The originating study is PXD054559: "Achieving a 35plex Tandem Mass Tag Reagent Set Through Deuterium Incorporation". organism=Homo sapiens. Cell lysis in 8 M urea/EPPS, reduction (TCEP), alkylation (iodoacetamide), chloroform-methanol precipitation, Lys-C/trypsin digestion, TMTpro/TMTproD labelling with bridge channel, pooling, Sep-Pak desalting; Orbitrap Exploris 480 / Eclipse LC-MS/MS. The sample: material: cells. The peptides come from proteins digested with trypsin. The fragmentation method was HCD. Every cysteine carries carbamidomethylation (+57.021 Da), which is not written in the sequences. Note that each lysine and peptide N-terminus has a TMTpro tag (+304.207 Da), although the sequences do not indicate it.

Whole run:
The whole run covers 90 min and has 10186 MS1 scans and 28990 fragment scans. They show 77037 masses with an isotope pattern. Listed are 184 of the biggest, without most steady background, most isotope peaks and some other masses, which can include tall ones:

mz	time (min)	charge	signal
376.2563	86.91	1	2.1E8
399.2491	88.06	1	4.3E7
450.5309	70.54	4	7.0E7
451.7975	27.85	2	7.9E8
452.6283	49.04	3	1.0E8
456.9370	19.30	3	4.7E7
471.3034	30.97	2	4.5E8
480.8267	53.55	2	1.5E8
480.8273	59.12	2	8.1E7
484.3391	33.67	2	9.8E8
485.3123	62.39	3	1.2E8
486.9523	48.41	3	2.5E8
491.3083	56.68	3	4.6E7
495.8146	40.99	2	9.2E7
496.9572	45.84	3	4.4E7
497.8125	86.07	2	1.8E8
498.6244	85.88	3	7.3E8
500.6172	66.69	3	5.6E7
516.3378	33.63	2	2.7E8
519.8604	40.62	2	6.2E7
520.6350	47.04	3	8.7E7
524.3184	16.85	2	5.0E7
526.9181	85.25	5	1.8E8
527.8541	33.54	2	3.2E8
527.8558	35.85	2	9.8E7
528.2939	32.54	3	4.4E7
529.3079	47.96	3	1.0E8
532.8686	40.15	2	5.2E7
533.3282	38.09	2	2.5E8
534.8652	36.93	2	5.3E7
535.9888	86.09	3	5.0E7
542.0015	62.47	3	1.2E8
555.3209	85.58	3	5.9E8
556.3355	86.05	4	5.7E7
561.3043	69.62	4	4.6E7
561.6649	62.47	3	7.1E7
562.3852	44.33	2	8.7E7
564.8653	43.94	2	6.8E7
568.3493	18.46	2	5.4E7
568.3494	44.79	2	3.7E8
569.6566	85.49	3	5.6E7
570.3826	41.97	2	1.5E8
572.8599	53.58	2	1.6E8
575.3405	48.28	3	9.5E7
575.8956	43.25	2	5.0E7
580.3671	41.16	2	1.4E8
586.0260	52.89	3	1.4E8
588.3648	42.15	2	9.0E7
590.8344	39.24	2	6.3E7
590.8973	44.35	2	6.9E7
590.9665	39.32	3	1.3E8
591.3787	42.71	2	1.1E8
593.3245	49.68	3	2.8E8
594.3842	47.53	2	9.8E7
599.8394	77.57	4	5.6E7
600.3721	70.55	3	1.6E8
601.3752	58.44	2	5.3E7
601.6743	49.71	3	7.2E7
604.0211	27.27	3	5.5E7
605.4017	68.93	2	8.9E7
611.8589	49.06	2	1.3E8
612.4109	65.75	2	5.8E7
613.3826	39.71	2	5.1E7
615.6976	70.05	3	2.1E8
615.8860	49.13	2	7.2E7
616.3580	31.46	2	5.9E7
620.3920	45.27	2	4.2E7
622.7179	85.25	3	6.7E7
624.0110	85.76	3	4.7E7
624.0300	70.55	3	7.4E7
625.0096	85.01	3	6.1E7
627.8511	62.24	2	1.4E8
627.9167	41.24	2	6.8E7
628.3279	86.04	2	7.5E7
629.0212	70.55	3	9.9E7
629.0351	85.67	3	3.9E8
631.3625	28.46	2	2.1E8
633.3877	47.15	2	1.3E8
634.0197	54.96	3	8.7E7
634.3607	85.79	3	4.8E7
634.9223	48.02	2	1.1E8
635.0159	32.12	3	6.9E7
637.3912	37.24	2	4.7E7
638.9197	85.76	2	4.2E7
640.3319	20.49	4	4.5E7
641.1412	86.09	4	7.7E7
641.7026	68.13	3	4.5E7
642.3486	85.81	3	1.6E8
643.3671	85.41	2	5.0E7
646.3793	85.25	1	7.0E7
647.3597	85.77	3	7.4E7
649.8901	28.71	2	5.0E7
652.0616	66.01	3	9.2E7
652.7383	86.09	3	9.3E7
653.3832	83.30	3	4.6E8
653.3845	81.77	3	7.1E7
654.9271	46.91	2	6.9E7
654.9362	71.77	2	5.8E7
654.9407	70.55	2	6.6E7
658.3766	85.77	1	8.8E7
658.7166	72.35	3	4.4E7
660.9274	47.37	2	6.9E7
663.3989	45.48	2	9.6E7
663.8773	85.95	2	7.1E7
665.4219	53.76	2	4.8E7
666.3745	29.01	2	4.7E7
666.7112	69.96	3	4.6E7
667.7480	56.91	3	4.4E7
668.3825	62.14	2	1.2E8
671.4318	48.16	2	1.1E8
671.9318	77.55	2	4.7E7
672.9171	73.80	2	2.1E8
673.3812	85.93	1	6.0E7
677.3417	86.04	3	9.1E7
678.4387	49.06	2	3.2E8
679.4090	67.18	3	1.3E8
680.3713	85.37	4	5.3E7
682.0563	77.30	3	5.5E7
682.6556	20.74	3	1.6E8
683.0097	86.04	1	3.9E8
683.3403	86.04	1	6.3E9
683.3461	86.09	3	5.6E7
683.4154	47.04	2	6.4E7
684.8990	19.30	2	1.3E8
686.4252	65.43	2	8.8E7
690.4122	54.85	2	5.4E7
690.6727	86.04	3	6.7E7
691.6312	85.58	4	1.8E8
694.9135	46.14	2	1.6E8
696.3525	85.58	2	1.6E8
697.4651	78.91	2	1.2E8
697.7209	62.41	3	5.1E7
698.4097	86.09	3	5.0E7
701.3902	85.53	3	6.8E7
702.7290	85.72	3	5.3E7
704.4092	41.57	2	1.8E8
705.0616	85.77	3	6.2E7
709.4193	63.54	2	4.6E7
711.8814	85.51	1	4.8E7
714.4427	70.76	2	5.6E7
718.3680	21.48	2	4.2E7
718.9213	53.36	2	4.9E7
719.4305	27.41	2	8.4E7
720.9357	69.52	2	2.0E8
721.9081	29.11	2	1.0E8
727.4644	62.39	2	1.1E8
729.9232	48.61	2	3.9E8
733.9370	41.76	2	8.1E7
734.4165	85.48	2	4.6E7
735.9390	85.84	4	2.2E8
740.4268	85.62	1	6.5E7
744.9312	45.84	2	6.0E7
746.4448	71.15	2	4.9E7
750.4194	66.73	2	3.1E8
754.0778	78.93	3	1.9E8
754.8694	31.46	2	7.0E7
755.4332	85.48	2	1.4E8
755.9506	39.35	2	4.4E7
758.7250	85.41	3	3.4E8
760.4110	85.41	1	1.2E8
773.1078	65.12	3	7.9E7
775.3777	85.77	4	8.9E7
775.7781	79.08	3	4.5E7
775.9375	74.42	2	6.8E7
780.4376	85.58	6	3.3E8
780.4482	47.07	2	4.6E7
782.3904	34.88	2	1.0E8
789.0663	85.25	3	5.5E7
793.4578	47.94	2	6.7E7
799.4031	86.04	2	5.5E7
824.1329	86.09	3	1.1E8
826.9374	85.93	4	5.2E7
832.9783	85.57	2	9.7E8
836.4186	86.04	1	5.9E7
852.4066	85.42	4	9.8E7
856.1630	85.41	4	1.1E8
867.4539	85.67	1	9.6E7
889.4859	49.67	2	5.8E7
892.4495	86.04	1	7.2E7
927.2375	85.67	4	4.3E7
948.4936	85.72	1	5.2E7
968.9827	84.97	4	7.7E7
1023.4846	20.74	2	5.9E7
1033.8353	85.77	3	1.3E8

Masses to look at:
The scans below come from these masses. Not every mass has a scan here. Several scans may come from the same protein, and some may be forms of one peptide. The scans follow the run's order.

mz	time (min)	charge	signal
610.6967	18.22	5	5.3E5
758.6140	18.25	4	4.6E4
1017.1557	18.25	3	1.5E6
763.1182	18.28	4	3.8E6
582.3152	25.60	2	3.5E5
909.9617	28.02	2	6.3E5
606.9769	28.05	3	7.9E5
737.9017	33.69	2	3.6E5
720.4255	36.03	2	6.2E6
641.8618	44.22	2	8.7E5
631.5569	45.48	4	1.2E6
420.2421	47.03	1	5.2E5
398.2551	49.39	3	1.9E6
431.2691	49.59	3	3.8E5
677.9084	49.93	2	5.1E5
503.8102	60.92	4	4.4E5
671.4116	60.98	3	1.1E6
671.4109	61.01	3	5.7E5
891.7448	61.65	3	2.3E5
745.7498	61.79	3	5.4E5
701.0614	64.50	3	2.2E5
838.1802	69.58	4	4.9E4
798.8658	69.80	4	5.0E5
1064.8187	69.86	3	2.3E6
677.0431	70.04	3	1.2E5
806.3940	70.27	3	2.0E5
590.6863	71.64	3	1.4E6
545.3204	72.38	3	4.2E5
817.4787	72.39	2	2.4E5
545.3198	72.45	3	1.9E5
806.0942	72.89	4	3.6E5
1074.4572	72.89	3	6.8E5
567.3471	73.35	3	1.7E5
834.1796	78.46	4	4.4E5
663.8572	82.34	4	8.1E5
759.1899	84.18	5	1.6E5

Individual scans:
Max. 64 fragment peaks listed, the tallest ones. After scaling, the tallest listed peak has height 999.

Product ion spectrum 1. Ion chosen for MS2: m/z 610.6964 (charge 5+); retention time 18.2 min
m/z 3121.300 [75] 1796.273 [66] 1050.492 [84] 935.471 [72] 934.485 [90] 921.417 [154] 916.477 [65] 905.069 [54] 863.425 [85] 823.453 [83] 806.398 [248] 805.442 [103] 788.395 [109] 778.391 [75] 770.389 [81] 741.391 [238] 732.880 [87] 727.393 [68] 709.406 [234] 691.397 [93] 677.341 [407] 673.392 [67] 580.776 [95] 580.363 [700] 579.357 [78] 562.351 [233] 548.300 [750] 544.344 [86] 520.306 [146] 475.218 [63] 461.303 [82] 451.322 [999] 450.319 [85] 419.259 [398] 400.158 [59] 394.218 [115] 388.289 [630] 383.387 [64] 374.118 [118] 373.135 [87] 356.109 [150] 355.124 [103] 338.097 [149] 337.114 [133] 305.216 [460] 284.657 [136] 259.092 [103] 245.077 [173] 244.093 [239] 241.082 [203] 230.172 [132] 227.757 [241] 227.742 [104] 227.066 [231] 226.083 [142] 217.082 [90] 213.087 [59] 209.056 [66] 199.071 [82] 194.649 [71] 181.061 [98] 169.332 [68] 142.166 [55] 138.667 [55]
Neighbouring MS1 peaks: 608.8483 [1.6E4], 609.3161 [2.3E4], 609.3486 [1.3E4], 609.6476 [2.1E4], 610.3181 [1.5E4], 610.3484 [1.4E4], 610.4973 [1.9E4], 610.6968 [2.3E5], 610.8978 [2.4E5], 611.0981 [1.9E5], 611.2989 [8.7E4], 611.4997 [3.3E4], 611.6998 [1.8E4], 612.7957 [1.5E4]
Fragment matches:
internal ED-CO 217.082
internal ED-H2O 227.066
internal EE-H2O 241.082
internal DQ 244.093
internal ED 245.077
internal EE 259.092
cleaved tag 305.216
internal EDQ-H2O 355.124
internal EED-H2O 356.109
internal EDQ 373.135
internal EED 374.118
b1 419.259
y1 451.322
a2 520.306
b2 548.300
y2-H2O 562.351
y2 580.363
b3 677.341
y3-H2O 691.397
y3 709.406
b7-NH3++ 732.880
b7++ 741.391
a4 778.391
y4-H2O 805.442
b4 806.398
y4 823.453
b9++ 863.425
b5 921.417
y5-NH3 934.485
Top candidate: NEEEDQKEDEEDQNEEK
Match confidence: 99%
Protein: High mobility group nucleosome-binding domain-containing protein 5 (HMGN5, P82970)

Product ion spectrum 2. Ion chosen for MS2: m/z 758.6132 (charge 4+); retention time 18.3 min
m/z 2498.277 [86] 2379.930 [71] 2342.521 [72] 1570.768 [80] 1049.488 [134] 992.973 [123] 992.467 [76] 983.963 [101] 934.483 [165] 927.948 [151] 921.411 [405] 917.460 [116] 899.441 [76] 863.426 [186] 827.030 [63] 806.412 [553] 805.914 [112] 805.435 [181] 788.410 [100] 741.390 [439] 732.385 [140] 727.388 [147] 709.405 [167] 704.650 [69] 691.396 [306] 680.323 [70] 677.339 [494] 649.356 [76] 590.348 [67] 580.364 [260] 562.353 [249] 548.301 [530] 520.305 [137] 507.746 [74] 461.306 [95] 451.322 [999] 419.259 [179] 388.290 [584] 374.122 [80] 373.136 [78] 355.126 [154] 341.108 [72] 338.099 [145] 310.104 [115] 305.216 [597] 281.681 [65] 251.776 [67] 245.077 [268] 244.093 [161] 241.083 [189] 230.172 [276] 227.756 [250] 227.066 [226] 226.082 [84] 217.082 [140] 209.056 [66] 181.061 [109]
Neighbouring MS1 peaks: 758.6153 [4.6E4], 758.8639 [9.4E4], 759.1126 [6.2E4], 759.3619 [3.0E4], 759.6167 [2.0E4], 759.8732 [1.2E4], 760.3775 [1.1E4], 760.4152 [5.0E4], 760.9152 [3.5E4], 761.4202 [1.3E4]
Fragment matches: no ion series assigned
Top candidate: unassigned

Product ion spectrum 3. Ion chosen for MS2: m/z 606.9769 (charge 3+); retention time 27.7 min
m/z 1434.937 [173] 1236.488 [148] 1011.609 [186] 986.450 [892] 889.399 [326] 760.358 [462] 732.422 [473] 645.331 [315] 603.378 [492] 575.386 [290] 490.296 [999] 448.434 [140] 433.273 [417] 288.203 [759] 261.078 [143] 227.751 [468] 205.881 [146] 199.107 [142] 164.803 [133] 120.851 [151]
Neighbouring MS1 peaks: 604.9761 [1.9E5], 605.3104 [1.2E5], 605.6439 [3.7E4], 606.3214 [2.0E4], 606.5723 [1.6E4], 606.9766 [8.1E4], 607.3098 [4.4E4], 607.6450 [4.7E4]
Fragment matches:
internal TP 199.107
y2 288.203
b1 433.273
b2 490.296
a3 575.386
b3 603.378
y5 645.331
b4 732.422
y6 760.358
y7 889.399
y8 986.450
Top candidate: QGIETPEDQNDLR
Match confidence: 99%
Protein: Splicing factor 1 (SF1, Q15637)

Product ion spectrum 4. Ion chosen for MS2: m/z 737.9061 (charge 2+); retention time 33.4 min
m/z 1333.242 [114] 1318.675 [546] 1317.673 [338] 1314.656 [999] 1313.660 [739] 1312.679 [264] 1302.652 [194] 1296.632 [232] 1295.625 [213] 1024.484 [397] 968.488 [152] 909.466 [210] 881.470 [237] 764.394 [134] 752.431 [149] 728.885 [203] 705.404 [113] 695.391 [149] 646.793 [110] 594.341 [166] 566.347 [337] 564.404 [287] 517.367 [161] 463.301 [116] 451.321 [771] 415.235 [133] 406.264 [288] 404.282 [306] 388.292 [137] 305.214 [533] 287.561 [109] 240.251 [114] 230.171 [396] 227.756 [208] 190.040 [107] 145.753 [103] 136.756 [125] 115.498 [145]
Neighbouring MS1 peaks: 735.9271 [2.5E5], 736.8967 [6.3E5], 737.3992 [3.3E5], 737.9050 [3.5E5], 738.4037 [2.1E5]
Fragment matches:
cleaved tag 305.214
b1 406.264
y1 451.321
y2 566.347
b3 594.341
y3 695.391
y4 881.470
b5 909.466
b6 1024.484
Top candidate: TTSWEDK
Match confidence: 99%
Protein: Unhealthy ribosome biogenesis protein 2 homolog (URB2, Q14146)

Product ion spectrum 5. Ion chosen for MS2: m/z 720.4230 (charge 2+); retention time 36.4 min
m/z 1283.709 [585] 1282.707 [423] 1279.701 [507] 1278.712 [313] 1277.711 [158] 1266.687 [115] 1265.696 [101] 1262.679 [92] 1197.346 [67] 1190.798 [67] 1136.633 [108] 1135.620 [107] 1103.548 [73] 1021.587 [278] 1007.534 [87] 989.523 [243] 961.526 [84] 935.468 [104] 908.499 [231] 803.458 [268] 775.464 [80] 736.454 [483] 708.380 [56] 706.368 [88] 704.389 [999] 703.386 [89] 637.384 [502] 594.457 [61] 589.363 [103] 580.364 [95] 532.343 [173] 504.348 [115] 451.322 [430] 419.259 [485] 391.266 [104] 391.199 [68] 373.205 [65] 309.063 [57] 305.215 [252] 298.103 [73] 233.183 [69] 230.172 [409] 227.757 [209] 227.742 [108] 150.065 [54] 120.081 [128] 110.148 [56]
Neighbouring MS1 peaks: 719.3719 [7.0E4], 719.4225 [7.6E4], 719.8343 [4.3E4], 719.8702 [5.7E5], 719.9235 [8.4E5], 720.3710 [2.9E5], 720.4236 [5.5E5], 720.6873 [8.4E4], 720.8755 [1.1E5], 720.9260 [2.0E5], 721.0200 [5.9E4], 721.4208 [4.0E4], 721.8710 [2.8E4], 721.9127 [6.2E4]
Fragment matches:
cleaved tag 305.215
a1 391.266
b1 419.259
y1 451.322
a2 504.348
b2 532.343
y2 580.364
b3 589.363
y3 637.384
b4 704.389
y4 736.454
a5 775.464
b5 803.458
y6 908.499
a7 961.526
b7 989.523
y7 1021.587
Top candidate: NLGDVGEK
Match confidence: 99%
Protein: Exosome complex exonuclease RRP44 (DIS3, Q9Y2L1)

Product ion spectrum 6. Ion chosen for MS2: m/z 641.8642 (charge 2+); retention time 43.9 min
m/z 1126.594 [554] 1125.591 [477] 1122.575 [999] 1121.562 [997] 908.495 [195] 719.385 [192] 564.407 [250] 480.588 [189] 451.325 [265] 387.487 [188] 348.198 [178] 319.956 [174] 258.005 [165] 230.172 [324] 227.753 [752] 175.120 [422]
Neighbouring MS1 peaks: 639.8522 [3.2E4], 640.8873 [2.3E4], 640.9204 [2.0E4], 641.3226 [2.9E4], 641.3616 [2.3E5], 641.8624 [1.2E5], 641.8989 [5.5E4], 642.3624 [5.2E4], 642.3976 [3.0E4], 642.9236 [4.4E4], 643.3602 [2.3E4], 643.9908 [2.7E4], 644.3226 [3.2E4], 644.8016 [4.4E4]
Fragment matches: no ion series assigned
Top candidate: no reliable match

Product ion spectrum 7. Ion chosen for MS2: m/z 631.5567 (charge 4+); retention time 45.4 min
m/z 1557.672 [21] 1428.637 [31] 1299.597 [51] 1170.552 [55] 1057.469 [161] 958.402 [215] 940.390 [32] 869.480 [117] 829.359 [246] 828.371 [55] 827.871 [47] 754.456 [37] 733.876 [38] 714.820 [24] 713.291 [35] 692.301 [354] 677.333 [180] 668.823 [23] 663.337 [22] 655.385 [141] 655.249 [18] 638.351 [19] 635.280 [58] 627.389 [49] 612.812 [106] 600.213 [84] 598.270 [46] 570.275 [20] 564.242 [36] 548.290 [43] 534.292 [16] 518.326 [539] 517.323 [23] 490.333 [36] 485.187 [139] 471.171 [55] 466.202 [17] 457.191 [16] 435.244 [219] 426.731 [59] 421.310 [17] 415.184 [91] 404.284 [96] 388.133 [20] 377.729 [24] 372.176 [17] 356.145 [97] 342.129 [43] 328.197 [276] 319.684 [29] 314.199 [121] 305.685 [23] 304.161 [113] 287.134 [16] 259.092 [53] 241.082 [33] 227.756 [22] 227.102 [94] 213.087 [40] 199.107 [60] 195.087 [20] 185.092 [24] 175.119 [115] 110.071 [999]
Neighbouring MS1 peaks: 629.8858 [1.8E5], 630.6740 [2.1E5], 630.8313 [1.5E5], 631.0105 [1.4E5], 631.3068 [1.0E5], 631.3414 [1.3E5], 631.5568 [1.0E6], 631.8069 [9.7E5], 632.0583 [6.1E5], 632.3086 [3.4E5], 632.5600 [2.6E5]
Fragment matches:
immonium H 110.071
y1 175.119
internal DP-CO 185.092
internal HG 195.087
internal PE-CO 199.107
internal DP 213.087
internal PE 227.102
internal EE-H2O 241.082
internal EE 259.092
y2-NH3 287.134
y2 304.161
b3-NH3++ 319.684
b3++ 328.197
internal DPE 342.129
internal PEE 356.145
internal EEI 372.176
b4++ 377.729
internal EEE 388.133
b1 404.284
y7++ 415.184
b5-NH3++ 426.731
b5++ 435.244
internal NHVD 466.202
internal DPEE 471.171
internal PEEE 485.187
a2 490.333
b2 518.326
b7++ 548.290
y4 564.242
internal PEEEI 598.270
b8++ 612.812
a3 627.389
y5 635.280
b3-NH3 638.351
b3 655.385
b9-NH3++ 668.823
b9++ 677.333
y6 692.301
y12++ 714.820
b10++ 733.876
b4 754.456
y14++ 827.871
y14++ iso1 828.371
y7 829.359
b5 869.480
y8-H2O 940.390
y8 958.402
y9 1057.469
y10 1170.552
y11 1299.597
y12 1428.637
y13 1557.672
Top candidate: VNHVDPEEEIVEHGAMEER
Match confidence: 99%
Protein: Sperm-associated antigen 5 (SPAG5, Q96R06)

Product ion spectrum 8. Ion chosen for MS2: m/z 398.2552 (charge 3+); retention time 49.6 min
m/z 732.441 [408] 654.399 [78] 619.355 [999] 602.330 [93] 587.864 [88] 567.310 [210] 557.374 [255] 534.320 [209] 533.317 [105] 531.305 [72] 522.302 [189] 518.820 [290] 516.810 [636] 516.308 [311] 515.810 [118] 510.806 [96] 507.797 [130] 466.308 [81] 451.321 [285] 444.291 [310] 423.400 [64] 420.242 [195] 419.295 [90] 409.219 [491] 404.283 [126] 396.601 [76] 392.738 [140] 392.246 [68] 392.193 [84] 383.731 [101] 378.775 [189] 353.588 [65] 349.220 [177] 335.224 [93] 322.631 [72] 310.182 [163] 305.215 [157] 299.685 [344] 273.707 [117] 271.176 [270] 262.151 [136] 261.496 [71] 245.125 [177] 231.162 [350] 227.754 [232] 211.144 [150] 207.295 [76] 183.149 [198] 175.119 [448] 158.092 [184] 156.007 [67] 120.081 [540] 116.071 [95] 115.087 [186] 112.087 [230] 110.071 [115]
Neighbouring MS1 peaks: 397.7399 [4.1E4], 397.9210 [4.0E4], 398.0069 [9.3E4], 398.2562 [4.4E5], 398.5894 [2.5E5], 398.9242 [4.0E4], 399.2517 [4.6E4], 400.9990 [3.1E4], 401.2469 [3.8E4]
Fragment matches:
immonium R-NH3 112.087
immonium F 120.081
y1-NH3 158.092
y1 175.119
internal IP-CO 183.149
internal IP 211.144
b1++ 231.162
y2-NH3 245.125
y2 262.151
cleaved tag 305.215
y5++ 310.182
y3-NH3 392.193
prec-H2O+++ 392.246
y3 409.219
b5++ 466.308
y4 522.302
b2-NH3 557.374
y5-NH3 602.330
y5 619.355
y6 732.441
Top candidate: RIPLFSR
Match confidence: 35%
Alternatives: RLPLFSR (30%); RLPIFSR (30%)
Protein: 1-phosphatidylinositol 4,5-bisphosphate phosphodiesterase zeta-1 (PLCZ1, Q86YW0) (or a close relative)

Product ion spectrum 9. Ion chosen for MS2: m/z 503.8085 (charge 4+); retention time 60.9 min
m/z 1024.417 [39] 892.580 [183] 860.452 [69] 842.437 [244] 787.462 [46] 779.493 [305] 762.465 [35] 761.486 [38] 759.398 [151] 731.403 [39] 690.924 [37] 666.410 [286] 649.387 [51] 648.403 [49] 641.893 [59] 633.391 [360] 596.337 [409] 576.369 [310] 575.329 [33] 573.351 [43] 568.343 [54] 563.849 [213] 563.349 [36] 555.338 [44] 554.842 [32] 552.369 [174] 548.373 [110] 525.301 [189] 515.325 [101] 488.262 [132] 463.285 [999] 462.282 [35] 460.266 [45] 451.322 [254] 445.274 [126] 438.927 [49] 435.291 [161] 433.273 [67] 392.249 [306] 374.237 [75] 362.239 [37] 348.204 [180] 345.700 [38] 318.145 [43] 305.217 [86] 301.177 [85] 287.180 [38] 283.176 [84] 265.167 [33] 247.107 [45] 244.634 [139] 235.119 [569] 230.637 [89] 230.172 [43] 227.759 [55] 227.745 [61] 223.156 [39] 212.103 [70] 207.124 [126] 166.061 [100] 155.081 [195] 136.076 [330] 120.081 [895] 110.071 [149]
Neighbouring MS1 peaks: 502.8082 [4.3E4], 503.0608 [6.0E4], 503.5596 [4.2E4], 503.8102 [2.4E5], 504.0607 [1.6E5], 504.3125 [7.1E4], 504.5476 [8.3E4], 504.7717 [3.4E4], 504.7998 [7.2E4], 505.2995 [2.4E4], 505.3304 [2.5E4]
Fragment matches:
immonium H 110.071
internal GP 155.081
internal PH-CO 207.124
internal GPG 212.103
internal PH 235.119
cleaved tag 305.217
internal PHI 348.204
b1 392.249
a2 435.291
b2-H2O 445.274
y1 451.322
b2 463.285
internal PGVPH 488.262
y6++ 515.325
a3 548.373
y2 552.369
y7-H2O++ 554.842
y7-NH3++ 555.338
y7++ 563.849
internal PHIIN 575.329
b3 576.369
b4 633.391
y9++ 641.893
y3-H2O 648.403
y3-NH3 649.387
y3 666.410
y4-H2O 761.486
y4-NH3 762.465
y4 779.493
b6 787.462
y5 892.580
Top candidate: SALGPGVPHIINTK
Match confidence: 99%
Protein: DNA-directed RNA polymerase I subunit RPA49 (POLR1E, Q9GZS1)

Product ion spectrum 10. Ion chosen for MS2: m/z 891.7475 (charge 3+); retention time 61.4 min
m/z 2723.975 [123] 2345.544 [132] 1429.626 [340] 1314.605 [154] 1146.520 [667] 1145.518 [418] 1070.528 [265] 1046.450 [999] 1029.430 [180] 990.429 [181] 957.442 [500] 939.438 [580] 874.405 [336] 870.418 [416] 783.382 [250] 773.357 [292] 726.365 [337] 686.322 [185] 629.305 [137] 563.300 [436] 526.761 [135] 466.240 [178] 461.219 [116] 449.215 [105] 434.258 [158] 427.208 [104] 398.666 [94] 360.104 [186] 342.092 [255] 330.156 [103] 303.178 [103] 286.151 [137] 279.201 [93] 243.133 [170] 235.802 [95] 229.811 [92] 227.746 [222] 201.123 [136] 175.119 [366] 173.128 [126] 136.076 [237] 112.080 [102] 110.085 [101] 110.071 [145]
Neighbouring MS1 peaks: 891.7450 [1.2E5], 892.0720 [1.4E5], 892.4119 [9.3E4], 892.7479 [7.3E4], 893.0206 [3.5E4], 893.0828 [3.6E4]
Fragment matches:
immonium Y 136.076
internal SL-CO 173.128
y1 175.119
internal SL 201.123
internal LE 243.133
y2-NH3 286.151
y2 303.178
internal EDD-H2O 342.092
internal EDD 360.104
b1 434.258
y3-NH3 449.215
y3 466.240
b2 563.300
y4 629.305
y5 686.322
b3 726.365
y6 773.357
b4 783.382
b5 870.418
y7 874.405
b6-H2O 939.438
b6 957.442
y9-NH3 1029.430
y9 1046.450
b7 1070.528
y10 1145.518
b9 1314.605
b10 1429.626
Top candidate: EEYGSSLEDDVVGDTSGYYQR
Match confidence: 90%
Protein: Annexin A5 (ANXA5, P08758)

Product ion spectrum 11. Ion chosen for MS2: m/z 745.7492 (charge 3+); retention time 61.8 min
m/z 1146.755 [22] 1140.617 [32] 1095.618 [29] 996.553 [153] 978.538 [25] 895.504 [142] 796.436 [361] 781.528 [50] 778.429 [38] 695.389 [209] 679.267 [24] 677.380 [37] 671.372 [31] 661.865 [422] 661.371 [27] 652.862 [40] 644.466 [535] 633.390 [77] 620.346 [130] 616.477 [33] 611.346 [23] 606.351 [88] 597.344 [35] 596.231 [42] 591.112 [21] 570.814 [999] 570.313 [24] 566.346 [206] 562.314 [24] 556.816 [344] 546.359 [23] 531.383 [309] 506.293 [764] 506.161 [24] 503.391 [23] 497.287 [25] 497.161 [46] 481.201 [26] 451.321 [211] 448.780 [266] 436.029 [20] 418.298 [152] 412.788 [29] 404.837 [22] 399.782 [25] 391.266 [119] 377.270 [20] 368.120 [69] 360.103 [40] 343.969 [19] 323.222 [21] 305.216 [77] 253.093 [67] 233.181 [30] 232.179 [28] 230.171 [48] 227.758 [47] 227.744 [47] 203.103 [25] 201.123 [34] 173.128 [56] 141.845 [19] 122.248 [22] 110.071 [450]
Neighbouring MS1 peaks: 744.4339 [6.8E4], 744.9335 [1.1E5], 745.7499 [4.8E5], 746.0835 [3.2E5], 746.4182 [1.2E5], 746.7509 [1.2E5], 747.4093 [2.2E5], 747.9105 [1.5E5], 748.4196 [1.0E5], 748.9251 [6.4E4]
Fragment matches:
immonium H 110.071
internal VT-CO 173.128
internal VT 201.123
internal HD 253.093
cleaved tag 305.216
internal DDE 360.103
internal HDD 368.120
b4++ 391.266
b1 418.298
b5++ 448.780
y1 451.321
internal LHDD 481.201
internal HDDE 497.161
b6-H2O++ 497.287
a2 503.391
b6++ 506.293
b2 531.383
y2 566.346
b7++ 570.814
b8-H2O++ 611.346
a3 616.477
b8++ 620.346
b3 644.466
b9-H2O++ 661.865
y3-H2O 677.380
y3 695.389
y4-H2O 778.429
b4 781.528
y4 796.436
y5 895.504
y6-H2O 978.538
y6 996.553
y7 1095.618
b7 1140.617
Top candidate: LILHDDEVTVTEDK
Match confidence: 99%
Protein: Large ribosomal subunit protein P1 (RPLP1, P05386)

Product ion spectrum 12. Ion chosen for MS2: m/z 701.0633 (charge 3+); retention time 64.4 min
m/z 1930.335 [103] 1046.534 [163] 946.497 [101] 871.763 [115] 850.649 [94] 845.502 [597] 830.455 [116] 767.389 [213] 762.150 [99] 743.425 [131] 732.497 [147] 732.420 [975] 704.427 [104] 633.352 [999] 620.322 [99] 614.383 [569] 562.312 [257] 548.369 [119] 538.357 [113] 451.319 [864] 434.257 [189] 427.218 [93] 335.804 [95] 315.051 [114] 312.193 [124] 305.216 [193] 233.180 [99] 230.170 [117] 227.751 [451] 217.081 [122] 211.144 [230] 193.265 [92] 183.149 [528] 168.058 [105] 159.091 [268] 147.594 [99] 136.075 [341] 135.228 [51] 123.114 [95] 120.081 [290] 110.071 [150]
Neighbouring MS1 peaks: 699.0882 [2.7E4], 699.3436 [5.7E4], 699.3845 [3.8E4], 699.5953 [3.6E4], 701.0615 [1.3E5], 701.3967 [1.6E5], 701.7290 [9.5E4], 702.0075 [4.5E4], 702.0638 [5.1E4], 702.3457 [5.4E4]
Fragment matches:
immonium Y 136.075
internal IP-CO 183.149
internal IP 211.144
internal TD 217.081
cleaved tag 305.216
internal PLT 312.193
internal PLTD 427.218
b1 434.257
y1 451.319
b2 562.312
y2 614.383
y8-NH3++ 620.322
b3 633.352
a4 704.427
b4 732.420
y3 743.425
y4 830.455
b5 845.502
y6 1046.534
Top candidate: EQAVIPLTDSEYK
Match confidence: 99%
Protein: OTU domain-containing protein 7B (OTUD7B, Q6GQQ9)

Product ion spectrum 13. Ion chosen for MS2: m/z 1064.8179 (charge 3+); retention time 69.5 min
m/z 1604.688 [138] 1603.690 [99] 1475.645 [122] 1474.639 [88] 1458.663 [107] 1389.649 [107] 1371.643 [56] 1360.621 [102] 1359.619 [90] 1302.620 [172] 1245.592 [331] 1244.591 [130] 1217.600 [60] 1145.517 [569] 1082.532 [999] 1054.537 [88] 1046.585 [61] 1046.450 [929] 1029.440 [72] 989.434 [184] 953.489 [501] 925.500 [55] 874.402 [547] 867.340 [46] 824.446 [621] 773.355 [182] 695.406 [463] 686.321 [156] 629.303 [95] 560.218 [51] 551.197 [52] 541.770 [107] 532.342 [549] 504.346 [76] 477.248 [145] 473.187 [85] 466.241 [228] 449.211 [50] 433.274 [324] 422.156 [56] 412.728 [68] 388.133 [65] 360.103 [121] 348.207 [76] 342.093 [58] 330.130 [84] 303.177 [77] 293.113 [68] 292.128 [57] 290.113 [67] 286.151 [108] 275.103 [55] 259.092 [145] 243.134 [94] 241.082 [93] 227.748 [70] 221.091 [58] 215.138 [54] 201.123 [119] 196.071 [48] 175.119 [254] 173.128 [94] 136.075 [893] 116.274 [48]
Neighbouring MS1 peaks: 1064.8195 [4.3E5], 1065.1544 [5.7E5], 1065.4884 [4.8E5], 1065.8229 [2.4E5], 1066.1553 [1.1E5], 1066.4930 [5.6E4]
Relative to scan 10, this peptide measures about 519.21 Da heavier. Shared peaks include that scan's y2, y3, y4, y5, y6, y7, y9 and y10. Shifted by that mass: scan 10's b1 to 953.489 (b5 here), b2 to 1082.532 (b6 here), b3 to 1245.592 (b7 here), b4 to 1302.620 (b8 here), b5 to 1389.649 (b9 here).
Fragment matches:
immonium Y 136.075
internal SL-CO 173.128
y1 175.119
internal SL 201.123
internal LE-CO 215.138
internal YG 221.091
internal EE-H2O 241.082
internal LE 243.134
internal EE 259.092
internal YE-H2O 275.103
y2-NH3 286.151
internal YQ 292.128
internal YE 293.113
y2 303.177
internal DDV 330.130
internal EDD-H2O 342.093
internal EDD 360.103
internal EEE 388.133
internal YEE 422.156
b1 433.274
y3-NH3 449.211
y3 466.241
internal LEDD 473.187
a2 504.346
b2 532.342
internal YEEE 551.197
y4 629.303
y5 686.321
b3 695.406
y6 773.355
b4 824.446
y7 874.402
a5 925.500
b5 953.489
y8 989.434
y9 1046.450
a6 1054.537
b6 1082.532
y10 1145.517
a7 1217.600
y11 1244.591
b7 1245.592
b8 1302.620
y12 1359.619
y12 iso1 1360.621
b9-H2O 1371.643
b9 1389.649
b10-H2O 1458.663
y13 1474.639
y13 iso1 1475.645
y14 1603.690
y14 iso1 1604.688
Top candidate: QVYEEEYGSSLEDDVVGDTSGYYQR
Match confidence: 99%
Protein: Annexin A5 (ANXA5, P08758)

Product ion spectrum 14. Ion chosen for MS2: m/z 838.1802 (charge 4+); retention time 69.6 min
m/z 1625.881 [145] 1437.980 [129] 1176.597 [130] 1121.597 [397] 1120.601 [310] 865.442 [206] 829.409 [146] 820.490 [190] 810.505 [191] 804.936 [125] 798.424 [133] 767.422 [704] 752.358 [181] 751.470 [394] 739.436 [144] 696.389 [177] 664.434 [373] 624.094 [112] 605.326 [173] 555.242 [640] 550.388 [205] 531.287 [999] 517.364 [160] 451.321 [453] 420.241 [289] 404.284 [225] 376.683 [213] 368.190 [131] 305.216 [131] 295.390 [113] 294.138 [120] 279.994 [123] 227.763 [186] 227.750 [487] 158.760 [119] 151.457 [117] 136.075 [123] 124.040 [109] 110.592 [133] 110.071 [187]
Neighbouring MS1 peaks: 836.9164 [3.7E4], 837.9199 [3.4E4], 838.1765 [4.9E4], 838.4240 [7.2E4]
Fragment matches:
immonium H 110.071
cleaved tag 305.216
b1 420.241
y1 451.321
y2 550.388
b3 605.326
y3 664.434
b4 752.358
b5 865.442
Top candidate: DGQM[+15.9949]LPGEDEPLHALVTANTM[+15.9949]ENVK
Match confidence: 90%
Protein: Splicing factor 1 (SF1, Q15637)

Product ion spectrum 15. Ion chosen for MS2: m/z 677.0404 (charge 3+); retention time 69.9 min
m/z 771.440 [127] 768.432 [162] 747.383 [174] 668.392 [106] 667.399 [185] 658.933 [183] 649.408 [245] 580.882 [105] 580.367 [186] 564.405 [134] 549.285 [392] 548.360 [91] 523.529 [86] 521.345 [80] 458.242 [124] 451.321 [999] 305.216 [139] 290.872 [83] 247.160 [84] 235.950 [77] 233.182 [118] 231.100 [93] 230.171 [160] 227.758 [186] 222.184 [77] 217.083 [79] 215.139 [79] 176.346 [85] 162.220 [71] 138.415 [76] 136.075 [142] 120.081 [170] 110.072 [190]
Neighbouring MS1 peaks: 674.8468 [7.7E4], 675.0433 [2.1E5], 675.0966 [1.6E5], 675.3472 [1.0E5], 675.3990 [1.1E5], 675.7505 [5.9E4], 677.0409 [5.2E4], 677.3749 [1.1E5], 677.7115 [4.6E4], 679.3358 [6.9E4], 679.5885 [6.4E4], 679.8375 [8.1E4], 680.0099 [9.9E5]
Fragment matches: no ion series assigned
Top candidate: none found

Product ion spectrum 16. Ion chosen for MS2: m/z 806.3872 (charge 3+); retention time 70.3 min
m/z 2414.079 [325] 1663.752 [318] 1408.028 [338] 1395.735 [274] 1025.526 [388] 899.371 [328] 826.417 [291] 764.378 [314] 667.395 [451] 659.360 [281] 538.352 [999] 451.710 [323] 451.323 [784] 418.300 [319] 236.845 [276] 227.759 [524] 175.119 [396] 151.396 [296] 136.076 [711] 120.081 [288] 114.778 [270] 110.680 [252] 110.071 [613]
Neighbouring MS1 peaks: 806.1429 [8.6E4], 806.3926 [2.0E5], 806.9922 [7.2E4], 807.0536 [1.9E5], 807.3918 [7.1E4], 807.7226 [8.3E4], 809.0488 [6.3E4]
Fragment matches: no ion series assigned
Top candidate: unassigned

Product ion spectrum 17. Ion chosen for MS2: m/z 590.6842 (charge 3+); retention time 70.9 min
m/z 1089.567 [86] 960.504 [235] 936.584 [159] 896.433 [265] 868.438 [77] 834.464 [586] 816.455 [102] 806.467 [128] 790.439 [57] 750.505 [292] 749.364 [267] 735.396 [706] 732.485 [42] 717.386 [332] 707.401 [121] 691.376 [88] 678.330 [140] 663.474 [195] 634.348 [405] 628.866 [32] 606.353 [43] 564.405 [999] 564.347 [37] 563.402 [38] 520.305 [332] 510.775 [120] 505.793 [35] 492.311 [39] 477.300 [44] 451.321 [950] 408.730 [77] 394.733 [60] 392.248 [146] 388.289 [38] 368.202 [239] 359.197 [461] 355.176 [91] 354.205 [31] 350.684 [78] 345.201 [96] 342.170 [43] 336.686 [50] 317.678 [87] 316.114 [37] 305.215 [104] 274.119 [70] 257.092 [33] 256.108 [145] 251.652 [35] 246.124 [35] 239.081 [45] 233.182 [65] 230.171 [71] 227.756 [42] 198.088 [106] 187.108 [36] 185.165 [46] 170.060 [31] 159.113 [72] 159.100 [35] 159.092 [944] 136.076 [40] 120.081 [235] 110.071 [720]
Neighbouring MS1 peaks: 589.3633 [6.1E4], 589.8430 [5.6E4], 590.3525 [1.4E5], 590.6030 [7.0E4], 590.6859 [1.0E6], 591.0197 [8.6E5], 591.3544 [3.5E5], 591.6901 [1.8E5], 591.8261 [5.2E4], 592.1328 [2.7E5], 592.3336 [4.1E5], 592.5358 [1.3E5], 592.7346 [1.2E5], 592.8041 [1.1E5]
Fragment matches:
immonium W 159.092
internal SV-CO 159.113
internal SV 187.108
internal WS-CO 246.124
internal WS-H2O 256.108
internal WS 274.119
cleaved tag 305.215
b1 392.248
y1 451.321
a2 492.311
b2 520.305
y2 564.405
a3 606.353
b3 634.348
y3 663.474
a4 707.401
b4-H2O 717.386
b4 735.396
y4 750.505
a5 806.467
b5-H2O 816.455
b5 834.464
y5 936.584
b7-H2O 1089.567
Top candidate: SQNTVWSVIK
Match confidence: 99%
Protein: Mitochondrial ornithine transporter 1 (SLC25A15, Q9Y619)

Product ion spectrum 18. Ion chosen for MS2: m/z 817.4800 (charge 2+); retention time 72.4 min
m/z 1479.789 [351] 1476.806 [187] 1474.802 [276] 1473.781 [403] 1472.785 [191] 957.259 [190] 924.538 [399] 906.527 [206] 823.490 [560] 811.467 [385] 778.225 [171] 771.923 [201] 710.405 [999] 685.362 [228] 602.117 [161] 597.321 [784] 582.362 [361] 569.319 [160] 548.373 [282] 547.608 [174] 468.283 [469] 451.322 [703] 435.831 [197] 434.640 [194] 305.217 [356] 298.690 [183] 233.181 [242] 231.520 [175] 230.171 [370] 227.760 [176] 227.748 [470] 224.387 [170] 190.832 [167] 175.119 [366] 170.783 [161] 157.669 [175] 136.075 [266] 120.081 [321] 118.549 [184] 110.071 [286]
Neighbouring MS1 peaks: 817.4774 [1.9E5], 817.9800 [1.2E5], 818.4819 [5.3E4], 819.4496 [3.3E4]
Fragment matches:
immonium Y 136.075
cleaved tag 305.217
y1 451.322
b1 468.283
y2 582.362
b2 597.321
b3 710.405
y4 811.467
b4 823.490
b5-H2O 906.527
b5 924.538
Top candidate: YELLTQMK
Match confidence: 99%
Protein: Vacuolar protein sorting-associated protein 37A (VPS37A, Q8NEZ2)

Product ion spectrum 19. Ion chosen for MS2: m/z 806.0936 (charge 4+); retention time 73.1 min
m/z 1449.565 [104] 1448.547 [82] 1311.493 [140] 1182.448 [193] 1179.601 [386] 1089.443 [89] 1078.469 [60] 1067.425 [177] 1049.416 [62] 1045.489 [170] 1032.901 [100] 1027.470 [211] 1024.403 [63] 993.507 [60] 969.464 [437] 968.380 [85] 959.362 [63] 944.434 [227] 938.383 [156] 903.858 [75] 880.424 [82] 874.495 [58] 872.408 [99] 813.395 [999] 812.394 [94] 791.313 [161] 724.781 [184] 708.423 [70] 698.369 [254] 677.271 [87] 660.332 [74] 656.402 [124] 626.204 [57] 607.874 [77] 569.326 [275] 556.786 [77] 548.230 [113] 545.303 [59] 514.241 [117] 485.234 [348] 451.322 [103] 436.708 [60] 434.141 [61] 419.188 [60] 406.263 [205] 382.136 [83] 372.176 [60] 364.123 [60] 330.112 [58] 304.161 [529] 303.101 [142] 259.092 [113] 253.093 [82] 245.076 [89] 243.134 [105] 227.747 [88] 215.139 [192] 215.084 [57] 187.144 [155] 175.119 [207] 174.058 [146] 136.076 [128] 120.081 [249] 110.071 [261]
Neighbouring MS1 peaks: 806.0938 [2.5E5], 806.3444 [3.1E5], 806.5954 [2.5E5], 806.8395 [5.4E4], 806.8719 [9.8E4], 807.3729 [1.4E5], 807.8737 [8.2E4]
Fragment matches:
immonium H 110.071
immonium F 120.081
immonium Y 136.076
y1 175.119
internal TL-CO 187.144
internal TL 215.139
internal LE 243.134
internal ED 245.076
internal DH 253.093
internal EE 259.092
y2 304.161
internal EDH-H2O 364.123
internal LEE 372.176
internal EDH 382.136
b1 406.263
y3 419.188
y4 548.230
b2 569.326
y5 677.271
b3 698.369
y11++ 724.781
y6 791.313
b4 813.395
y7 938.383
b5 944.434
y15-NH3++ 959.362
b6-H2O 1027.470
b6 1045.489
y8-H2O 1049.416
y8 1067.425
y9 1182.448
y10 1311.493
y11 1448.547
Top candidate: TYEDMTLEELEDHEDEFNEEDER
Match confidence: 99%
Protein: Phosducin-like protein 3 (PDCL3, Q9H2J4)

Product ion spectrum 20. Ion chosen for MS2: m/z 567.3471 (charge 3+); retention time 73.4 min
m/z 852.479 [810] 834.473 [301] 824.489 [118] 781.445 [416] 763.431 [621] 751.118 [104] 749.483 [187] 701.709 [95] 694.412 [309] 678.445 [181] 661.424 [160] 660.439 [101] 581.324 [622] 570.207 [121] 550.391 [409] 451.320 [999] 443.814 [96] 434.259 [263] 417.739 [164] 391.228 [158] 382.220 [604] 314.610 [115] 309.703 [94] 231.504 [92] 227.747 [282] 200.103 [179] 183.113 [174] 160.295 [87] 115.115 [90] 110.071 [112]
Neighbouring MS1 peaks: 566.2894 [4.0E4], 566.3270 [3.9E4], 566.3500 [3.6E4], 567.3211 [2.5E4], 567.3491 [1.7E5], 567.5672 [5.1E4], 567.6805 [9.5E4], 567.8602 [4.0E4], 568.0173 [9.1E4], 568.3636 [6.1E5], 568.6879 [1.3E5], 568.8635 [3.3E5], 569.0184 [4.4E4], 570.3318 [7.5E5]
Fragment matches:
internal AQ 200.103
b1 434.259
y1 451.320
y2 550.391
b2 581.324
y3-H2O 660.439
y3-NH3 661.424
y3 678.445
b3 694.412
y4 749.483
b4-H2O 763.431
b4 781.445
a5 824.489
b5-H2O 834.473
b5 852.479
Top candidate: EFISAVAQVK
Match confidence: 99%
Protein: Protein furry homolog-like (FRYL, O94915)

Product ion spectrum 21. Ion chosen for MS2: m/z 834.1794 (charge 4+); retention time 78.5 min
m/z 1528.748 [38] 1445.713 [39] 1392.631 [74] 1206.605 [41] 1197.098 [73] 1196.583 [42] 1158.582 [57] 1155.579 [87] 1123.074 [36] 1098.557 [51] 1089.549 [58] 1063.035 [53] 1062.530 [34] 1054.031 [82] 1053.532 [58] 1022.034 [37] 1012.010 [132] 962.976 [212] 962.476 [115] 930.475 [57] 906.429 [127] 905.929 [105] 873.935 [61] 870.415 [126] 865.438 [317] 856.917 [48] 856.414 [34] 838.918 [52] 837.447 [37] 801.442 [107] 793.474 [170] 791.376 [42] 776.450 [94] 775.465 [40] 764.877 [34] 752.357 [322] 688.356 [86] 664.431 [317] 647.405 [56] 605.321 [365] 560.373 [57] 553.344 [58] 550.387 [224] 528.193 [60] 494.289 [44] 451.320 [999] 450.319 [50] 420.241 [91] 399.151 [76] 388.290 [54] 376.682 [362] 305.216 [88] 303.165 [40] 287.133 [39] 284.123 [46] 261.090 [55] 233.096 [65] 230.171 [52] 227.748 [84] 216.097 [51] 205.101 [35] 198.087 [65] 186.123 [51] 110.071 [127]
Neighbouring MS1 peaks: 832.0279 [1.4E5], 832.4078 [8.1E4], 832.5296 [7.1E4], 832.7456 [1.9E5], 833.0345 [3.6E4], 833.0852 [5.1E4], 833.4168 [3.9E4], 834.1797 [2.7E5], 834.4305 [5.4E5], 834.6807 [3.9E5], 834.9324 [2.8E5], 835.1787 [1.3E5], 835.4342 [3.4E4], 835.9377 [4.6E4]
Relative to scan 14, the neutral mass is about 16.00 Da lighter. Recurring here: that scan's b1, b3, b4, b5, y1, y2 and y3.
Fragment matches:
immonium H 110.071
internal NT-H2O 198.087
internal TM-CO 205.101
internal NT 216.097
internal TM 233.096
internal ME 261.090
internal PGE 284.123
internal TAN 287.133
cleaved tag 305.216
internal PGED 399.151
b1 420.241
y1 451.320
internal PGEDE 528.193
y2 550.387
b3 605.321
y3-NH3 647.405
y3 664.431
b4-CH4SO 688.356
b4 752.357
y4-H2O 775.465
y4-NH3 776.450
y4 793.474
b5-CH4SO 801.442
a5 837.447
b5 865.438
b13++ 870.415
b14++ 905.929
b14++ iso1 906.429
b16++ 1012.010
b17-H2O++ 1053.532
b17-H2O++ iso1 1054.031
b17++ 1062.530
b17++ iso1 1063.035
b20-H2O++ 1196.583
b10 1392.631
Top candidate: DGQM[+15.9949]LPGEDEPLHALVTANTMENVK
Match confidence: 99%
Protein: Splicing factor 1 (SF1, Q15637)

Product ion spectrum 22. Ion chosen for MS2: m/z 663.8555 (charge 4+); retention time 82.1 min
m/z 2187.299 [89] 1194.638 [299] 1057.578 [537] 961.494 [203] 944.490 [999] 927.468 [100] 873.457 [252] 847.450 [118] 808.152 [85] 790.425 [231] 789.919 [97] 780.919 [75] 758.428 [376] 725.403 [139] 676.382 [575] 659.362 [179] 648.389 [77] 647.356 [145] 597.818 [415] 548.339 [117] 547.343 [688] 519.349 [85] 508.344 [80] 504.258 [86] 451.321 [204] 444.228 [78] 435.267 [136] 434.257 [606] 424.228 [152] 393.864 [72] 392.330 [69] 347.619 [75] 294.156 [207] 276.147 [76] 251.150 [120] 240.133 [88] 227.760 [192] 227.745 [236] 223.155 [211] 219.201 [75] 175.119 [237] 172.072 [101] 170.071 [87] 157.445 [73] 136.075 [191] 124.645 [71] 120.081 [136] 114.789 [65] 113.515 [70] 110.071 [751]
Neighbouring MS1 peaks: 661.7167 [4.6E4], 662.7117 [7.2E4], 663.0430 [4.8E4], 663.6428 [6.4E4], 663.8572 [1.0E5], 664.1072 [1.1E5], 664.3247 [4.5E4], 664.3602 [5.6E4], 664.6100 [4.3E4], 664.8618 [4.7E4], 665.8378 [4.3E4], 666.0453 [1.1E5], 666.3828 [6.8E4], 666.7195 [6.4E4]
Fragment matches:
immonium H 110.071
immonium F 120.081
internal NG 172.072
y1 175.119
internal HI-CO 223.155
internal HI 251.150
internal GVH 294.156
b1 434.257
y3 435.267
a2 519.349
b2 547.343
y10++ 597.818
y11++ 647.356
a3 648.389
y5 659.362
b3 676.382
y13++ 725.403
y6 758.428
y14-H2O++ 780.919
y14++ 789.919
b4 790.425
b5 847.450
y7 873.457
y8-NH3 927.468
y8 944.490
b6 961.494
y9 1057.578
y10 1194.638
Top candidate: ELENGNLEVGVHIADVSHFIR
Match confidence: 99%
Protein: Exosome complex exonuclease RRP44 (DIS3, Q9Y2L1)

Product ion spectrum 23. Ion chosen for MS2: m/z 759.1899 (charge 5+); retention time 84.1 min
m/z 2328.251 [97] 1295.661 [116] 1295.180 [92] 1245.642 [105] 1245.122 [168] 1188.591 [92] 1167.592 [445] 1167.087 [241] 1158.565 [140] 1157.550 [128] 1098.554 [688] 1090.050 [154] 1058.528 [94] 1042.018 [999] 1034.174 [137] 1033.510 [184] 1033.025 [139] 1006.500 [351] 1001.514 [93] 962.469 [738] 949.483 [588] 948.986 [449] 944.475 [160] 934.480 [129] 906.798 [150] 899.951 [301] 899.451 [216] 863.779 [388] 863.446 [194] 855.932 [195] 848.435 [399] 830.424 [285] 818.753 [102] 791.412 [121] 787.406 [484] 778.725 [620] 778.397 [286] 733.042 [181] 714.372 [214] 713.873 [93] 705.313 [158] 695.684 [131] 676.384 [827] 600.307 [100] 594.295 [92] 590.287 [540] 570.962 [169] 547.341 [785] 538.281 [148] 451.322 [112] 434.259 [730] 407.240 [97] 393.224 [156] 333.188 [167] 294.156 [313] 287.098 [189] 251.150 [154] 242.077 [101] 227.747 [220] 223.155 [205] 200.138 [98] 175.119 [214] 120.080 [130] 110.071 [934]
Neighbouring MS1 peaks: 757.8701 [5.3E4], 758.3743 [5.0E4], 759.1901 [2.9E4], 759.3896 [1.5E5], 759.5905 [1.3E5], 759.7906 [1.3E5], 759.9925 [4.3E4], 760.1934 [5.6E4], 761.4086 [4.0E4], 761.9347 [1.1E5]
Relative to scan 22, the neutral mass is about 1139.52 Da heavier. Recurring here: that scan's b1, b2, b3 and y1.
Fragment matches:
immonium H 110.071
immonium F 120.080
y1 175.119
internal HI-CO 223.155
internal HI 251.150
internal N[+0.9840]GN 287.098
internal GVH 294.156
y3 333.188
internal VGVH 393.224
internal GVHI 407.240
b1 434.259
b2 547.341
y15+++ 570.962
y5 590.287
b3 676.384
y6 705.313
y13++ 713.873
y21+++ 778.397
y21+++ iso1 778.725
y14++ 787.406
b4 791.412
y23+++ 830.424
b5 848.435
y15++ 855.932
y24+++ 863.446
y24+++ iso1 863.779
y16++ 899.451
y16++ iso1 899.951
a6 934.480
y17++ 948.986
y17++ iso1 949.483
b6 962.469
y18++ 1006.500
b17-NH3++ 1033.025
y19-NH3++ 1033.510
y19++ 1042.018
b7-NH3 1058.528
y20-NH3++ 1090.050
y20++ 1098.554
y11 1157.550
y21-NH3++ 1158.565
y21++ 1167.087
y21++ iso1 1167.592
y23++ 1245.122
Top candidate: ELEN[+0.9840]GNLEVGVHIADVSHFIRPGNALDQESAR
Match confidence: 99%
Protein: Exosome complex exonuclease RRP44 (DIS3, Q9Y2L1)

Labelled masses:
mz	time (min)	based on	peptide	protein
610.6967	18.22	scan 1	NEEEDQKEDEEDQNEEK	HMGN5
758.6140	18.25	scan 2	unlabelled	-
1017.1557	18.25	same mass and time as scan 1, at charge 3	NEEEDQKEDEEDQNEEK	HMGN5
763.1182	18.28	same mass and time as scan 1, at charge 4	NEEEDQKEDEEDQNEEK	HMGN5
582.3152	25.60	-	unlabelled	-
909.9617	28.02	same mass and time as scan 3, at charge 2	QGIETPEDQNDLR	SF1
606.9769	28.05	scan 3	QGIETPEDQNDLR	SF1
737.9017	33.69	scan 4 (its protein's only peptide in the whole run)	TTSWEDK	URB2 (rests on one peptide)
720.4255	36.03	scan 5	NLGDVGEK	DIS3
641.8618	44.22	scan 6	unlabelled	-
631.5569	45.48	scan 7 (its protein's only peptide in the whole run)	VNHVDPEEEIVEHGAMEER	SPAG5 (rests on one peptide)
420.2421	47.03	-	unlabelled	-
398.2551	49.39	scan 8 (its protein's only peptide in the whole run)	RIPLFSR (I or L uncertain)	PLCZ1 (or a close relative) (rests on one peptide)
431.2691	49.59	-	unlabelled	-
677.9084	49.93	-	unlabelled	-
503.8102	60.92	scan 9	SALGPGVPHIINTK	POLR1E
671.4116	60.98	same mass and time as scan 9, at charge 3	SALGPGVPHIINTK	POLR1E
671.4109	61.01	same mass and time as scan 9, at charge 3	SALGPGVPHIINTK	POLR1E
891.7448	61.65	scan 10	EEYGSSLEDDVVGDTSGYYQR	ANXA5
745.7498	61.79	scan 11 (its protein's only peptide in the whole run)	LILHDDEVTVTEDK	RPLP1 (rests on one peptide)
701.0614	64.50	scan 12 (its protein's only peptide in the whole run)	EQAVIPLTDSEYK	OTUD7B (rests on one peptide)
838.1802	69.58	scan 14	DGQM[+15.9949]LPGEDEPLHALVTANTM[+15.9949]ENVK	SF1
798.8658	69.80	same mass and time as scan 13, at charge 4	QVYEEEYGSSLEDDVVGDTSGYYQR	ANXA5
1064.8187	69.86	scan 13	QVYEEEYGSSLEDDVVGDTSGYYQR	ANXA5
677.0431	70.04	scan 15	unlabelled	-
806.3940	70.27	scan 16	unlabelled	-
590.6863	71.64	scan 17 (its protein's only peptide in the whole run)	SQNTVWSVIK	SLC25A15 (rests on one peptide)
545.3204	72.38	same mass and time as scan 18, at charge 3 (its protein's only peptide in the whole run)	YELLTQMK	VPS37A (rests on one peptide)
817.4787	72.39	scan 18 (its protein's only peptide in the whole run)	YELLTQMK	VPS37A (rests on one peptide)
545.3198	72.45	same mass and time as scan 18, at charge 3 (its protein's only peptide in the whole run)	YELLTQMK	VPS37A (rests on one peptide)
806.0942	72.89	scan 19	TYEDMTLEELEDHEDEFNEEDER	PDCL3
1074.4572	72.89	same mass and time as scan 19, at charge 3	TYEDMTLEELEDHEDEFNEEDER	PDCL3
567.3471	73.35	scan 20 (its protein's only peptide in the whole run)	EFISAVAQVK	FRYL (rests on one peptide)
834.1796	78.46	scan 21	DGQM[+15.9949]LPGEDEPLHALVTANTMENVK	SF1
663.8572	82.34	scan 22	ELENGNLEVGVHIADVSHFIR	DIS3
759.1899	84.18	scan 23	ELEN[+0.9840]GNLEVGVHIADVSHFIRPGNALDQESAR	DIS3

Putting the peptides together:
- Scans 3, 14 and 21: 2 peptides of Splicing factor 1 (SF1, Q15637). These scans cover residues 192-216 and 228-240 of its 639 residues.
- Scans 5, 22 and 23: 3 peptides of Exosome complex exonuclease RRP44 (DIS3, Q9Y2L1). These scans cover residues 419-426 and 494-525 of its 958 residues.
- Scans 10 and 13: 2 peptides of Annexin A5 (ANXA5, P08758). These scans cover residues 127-151 of its 320 residues.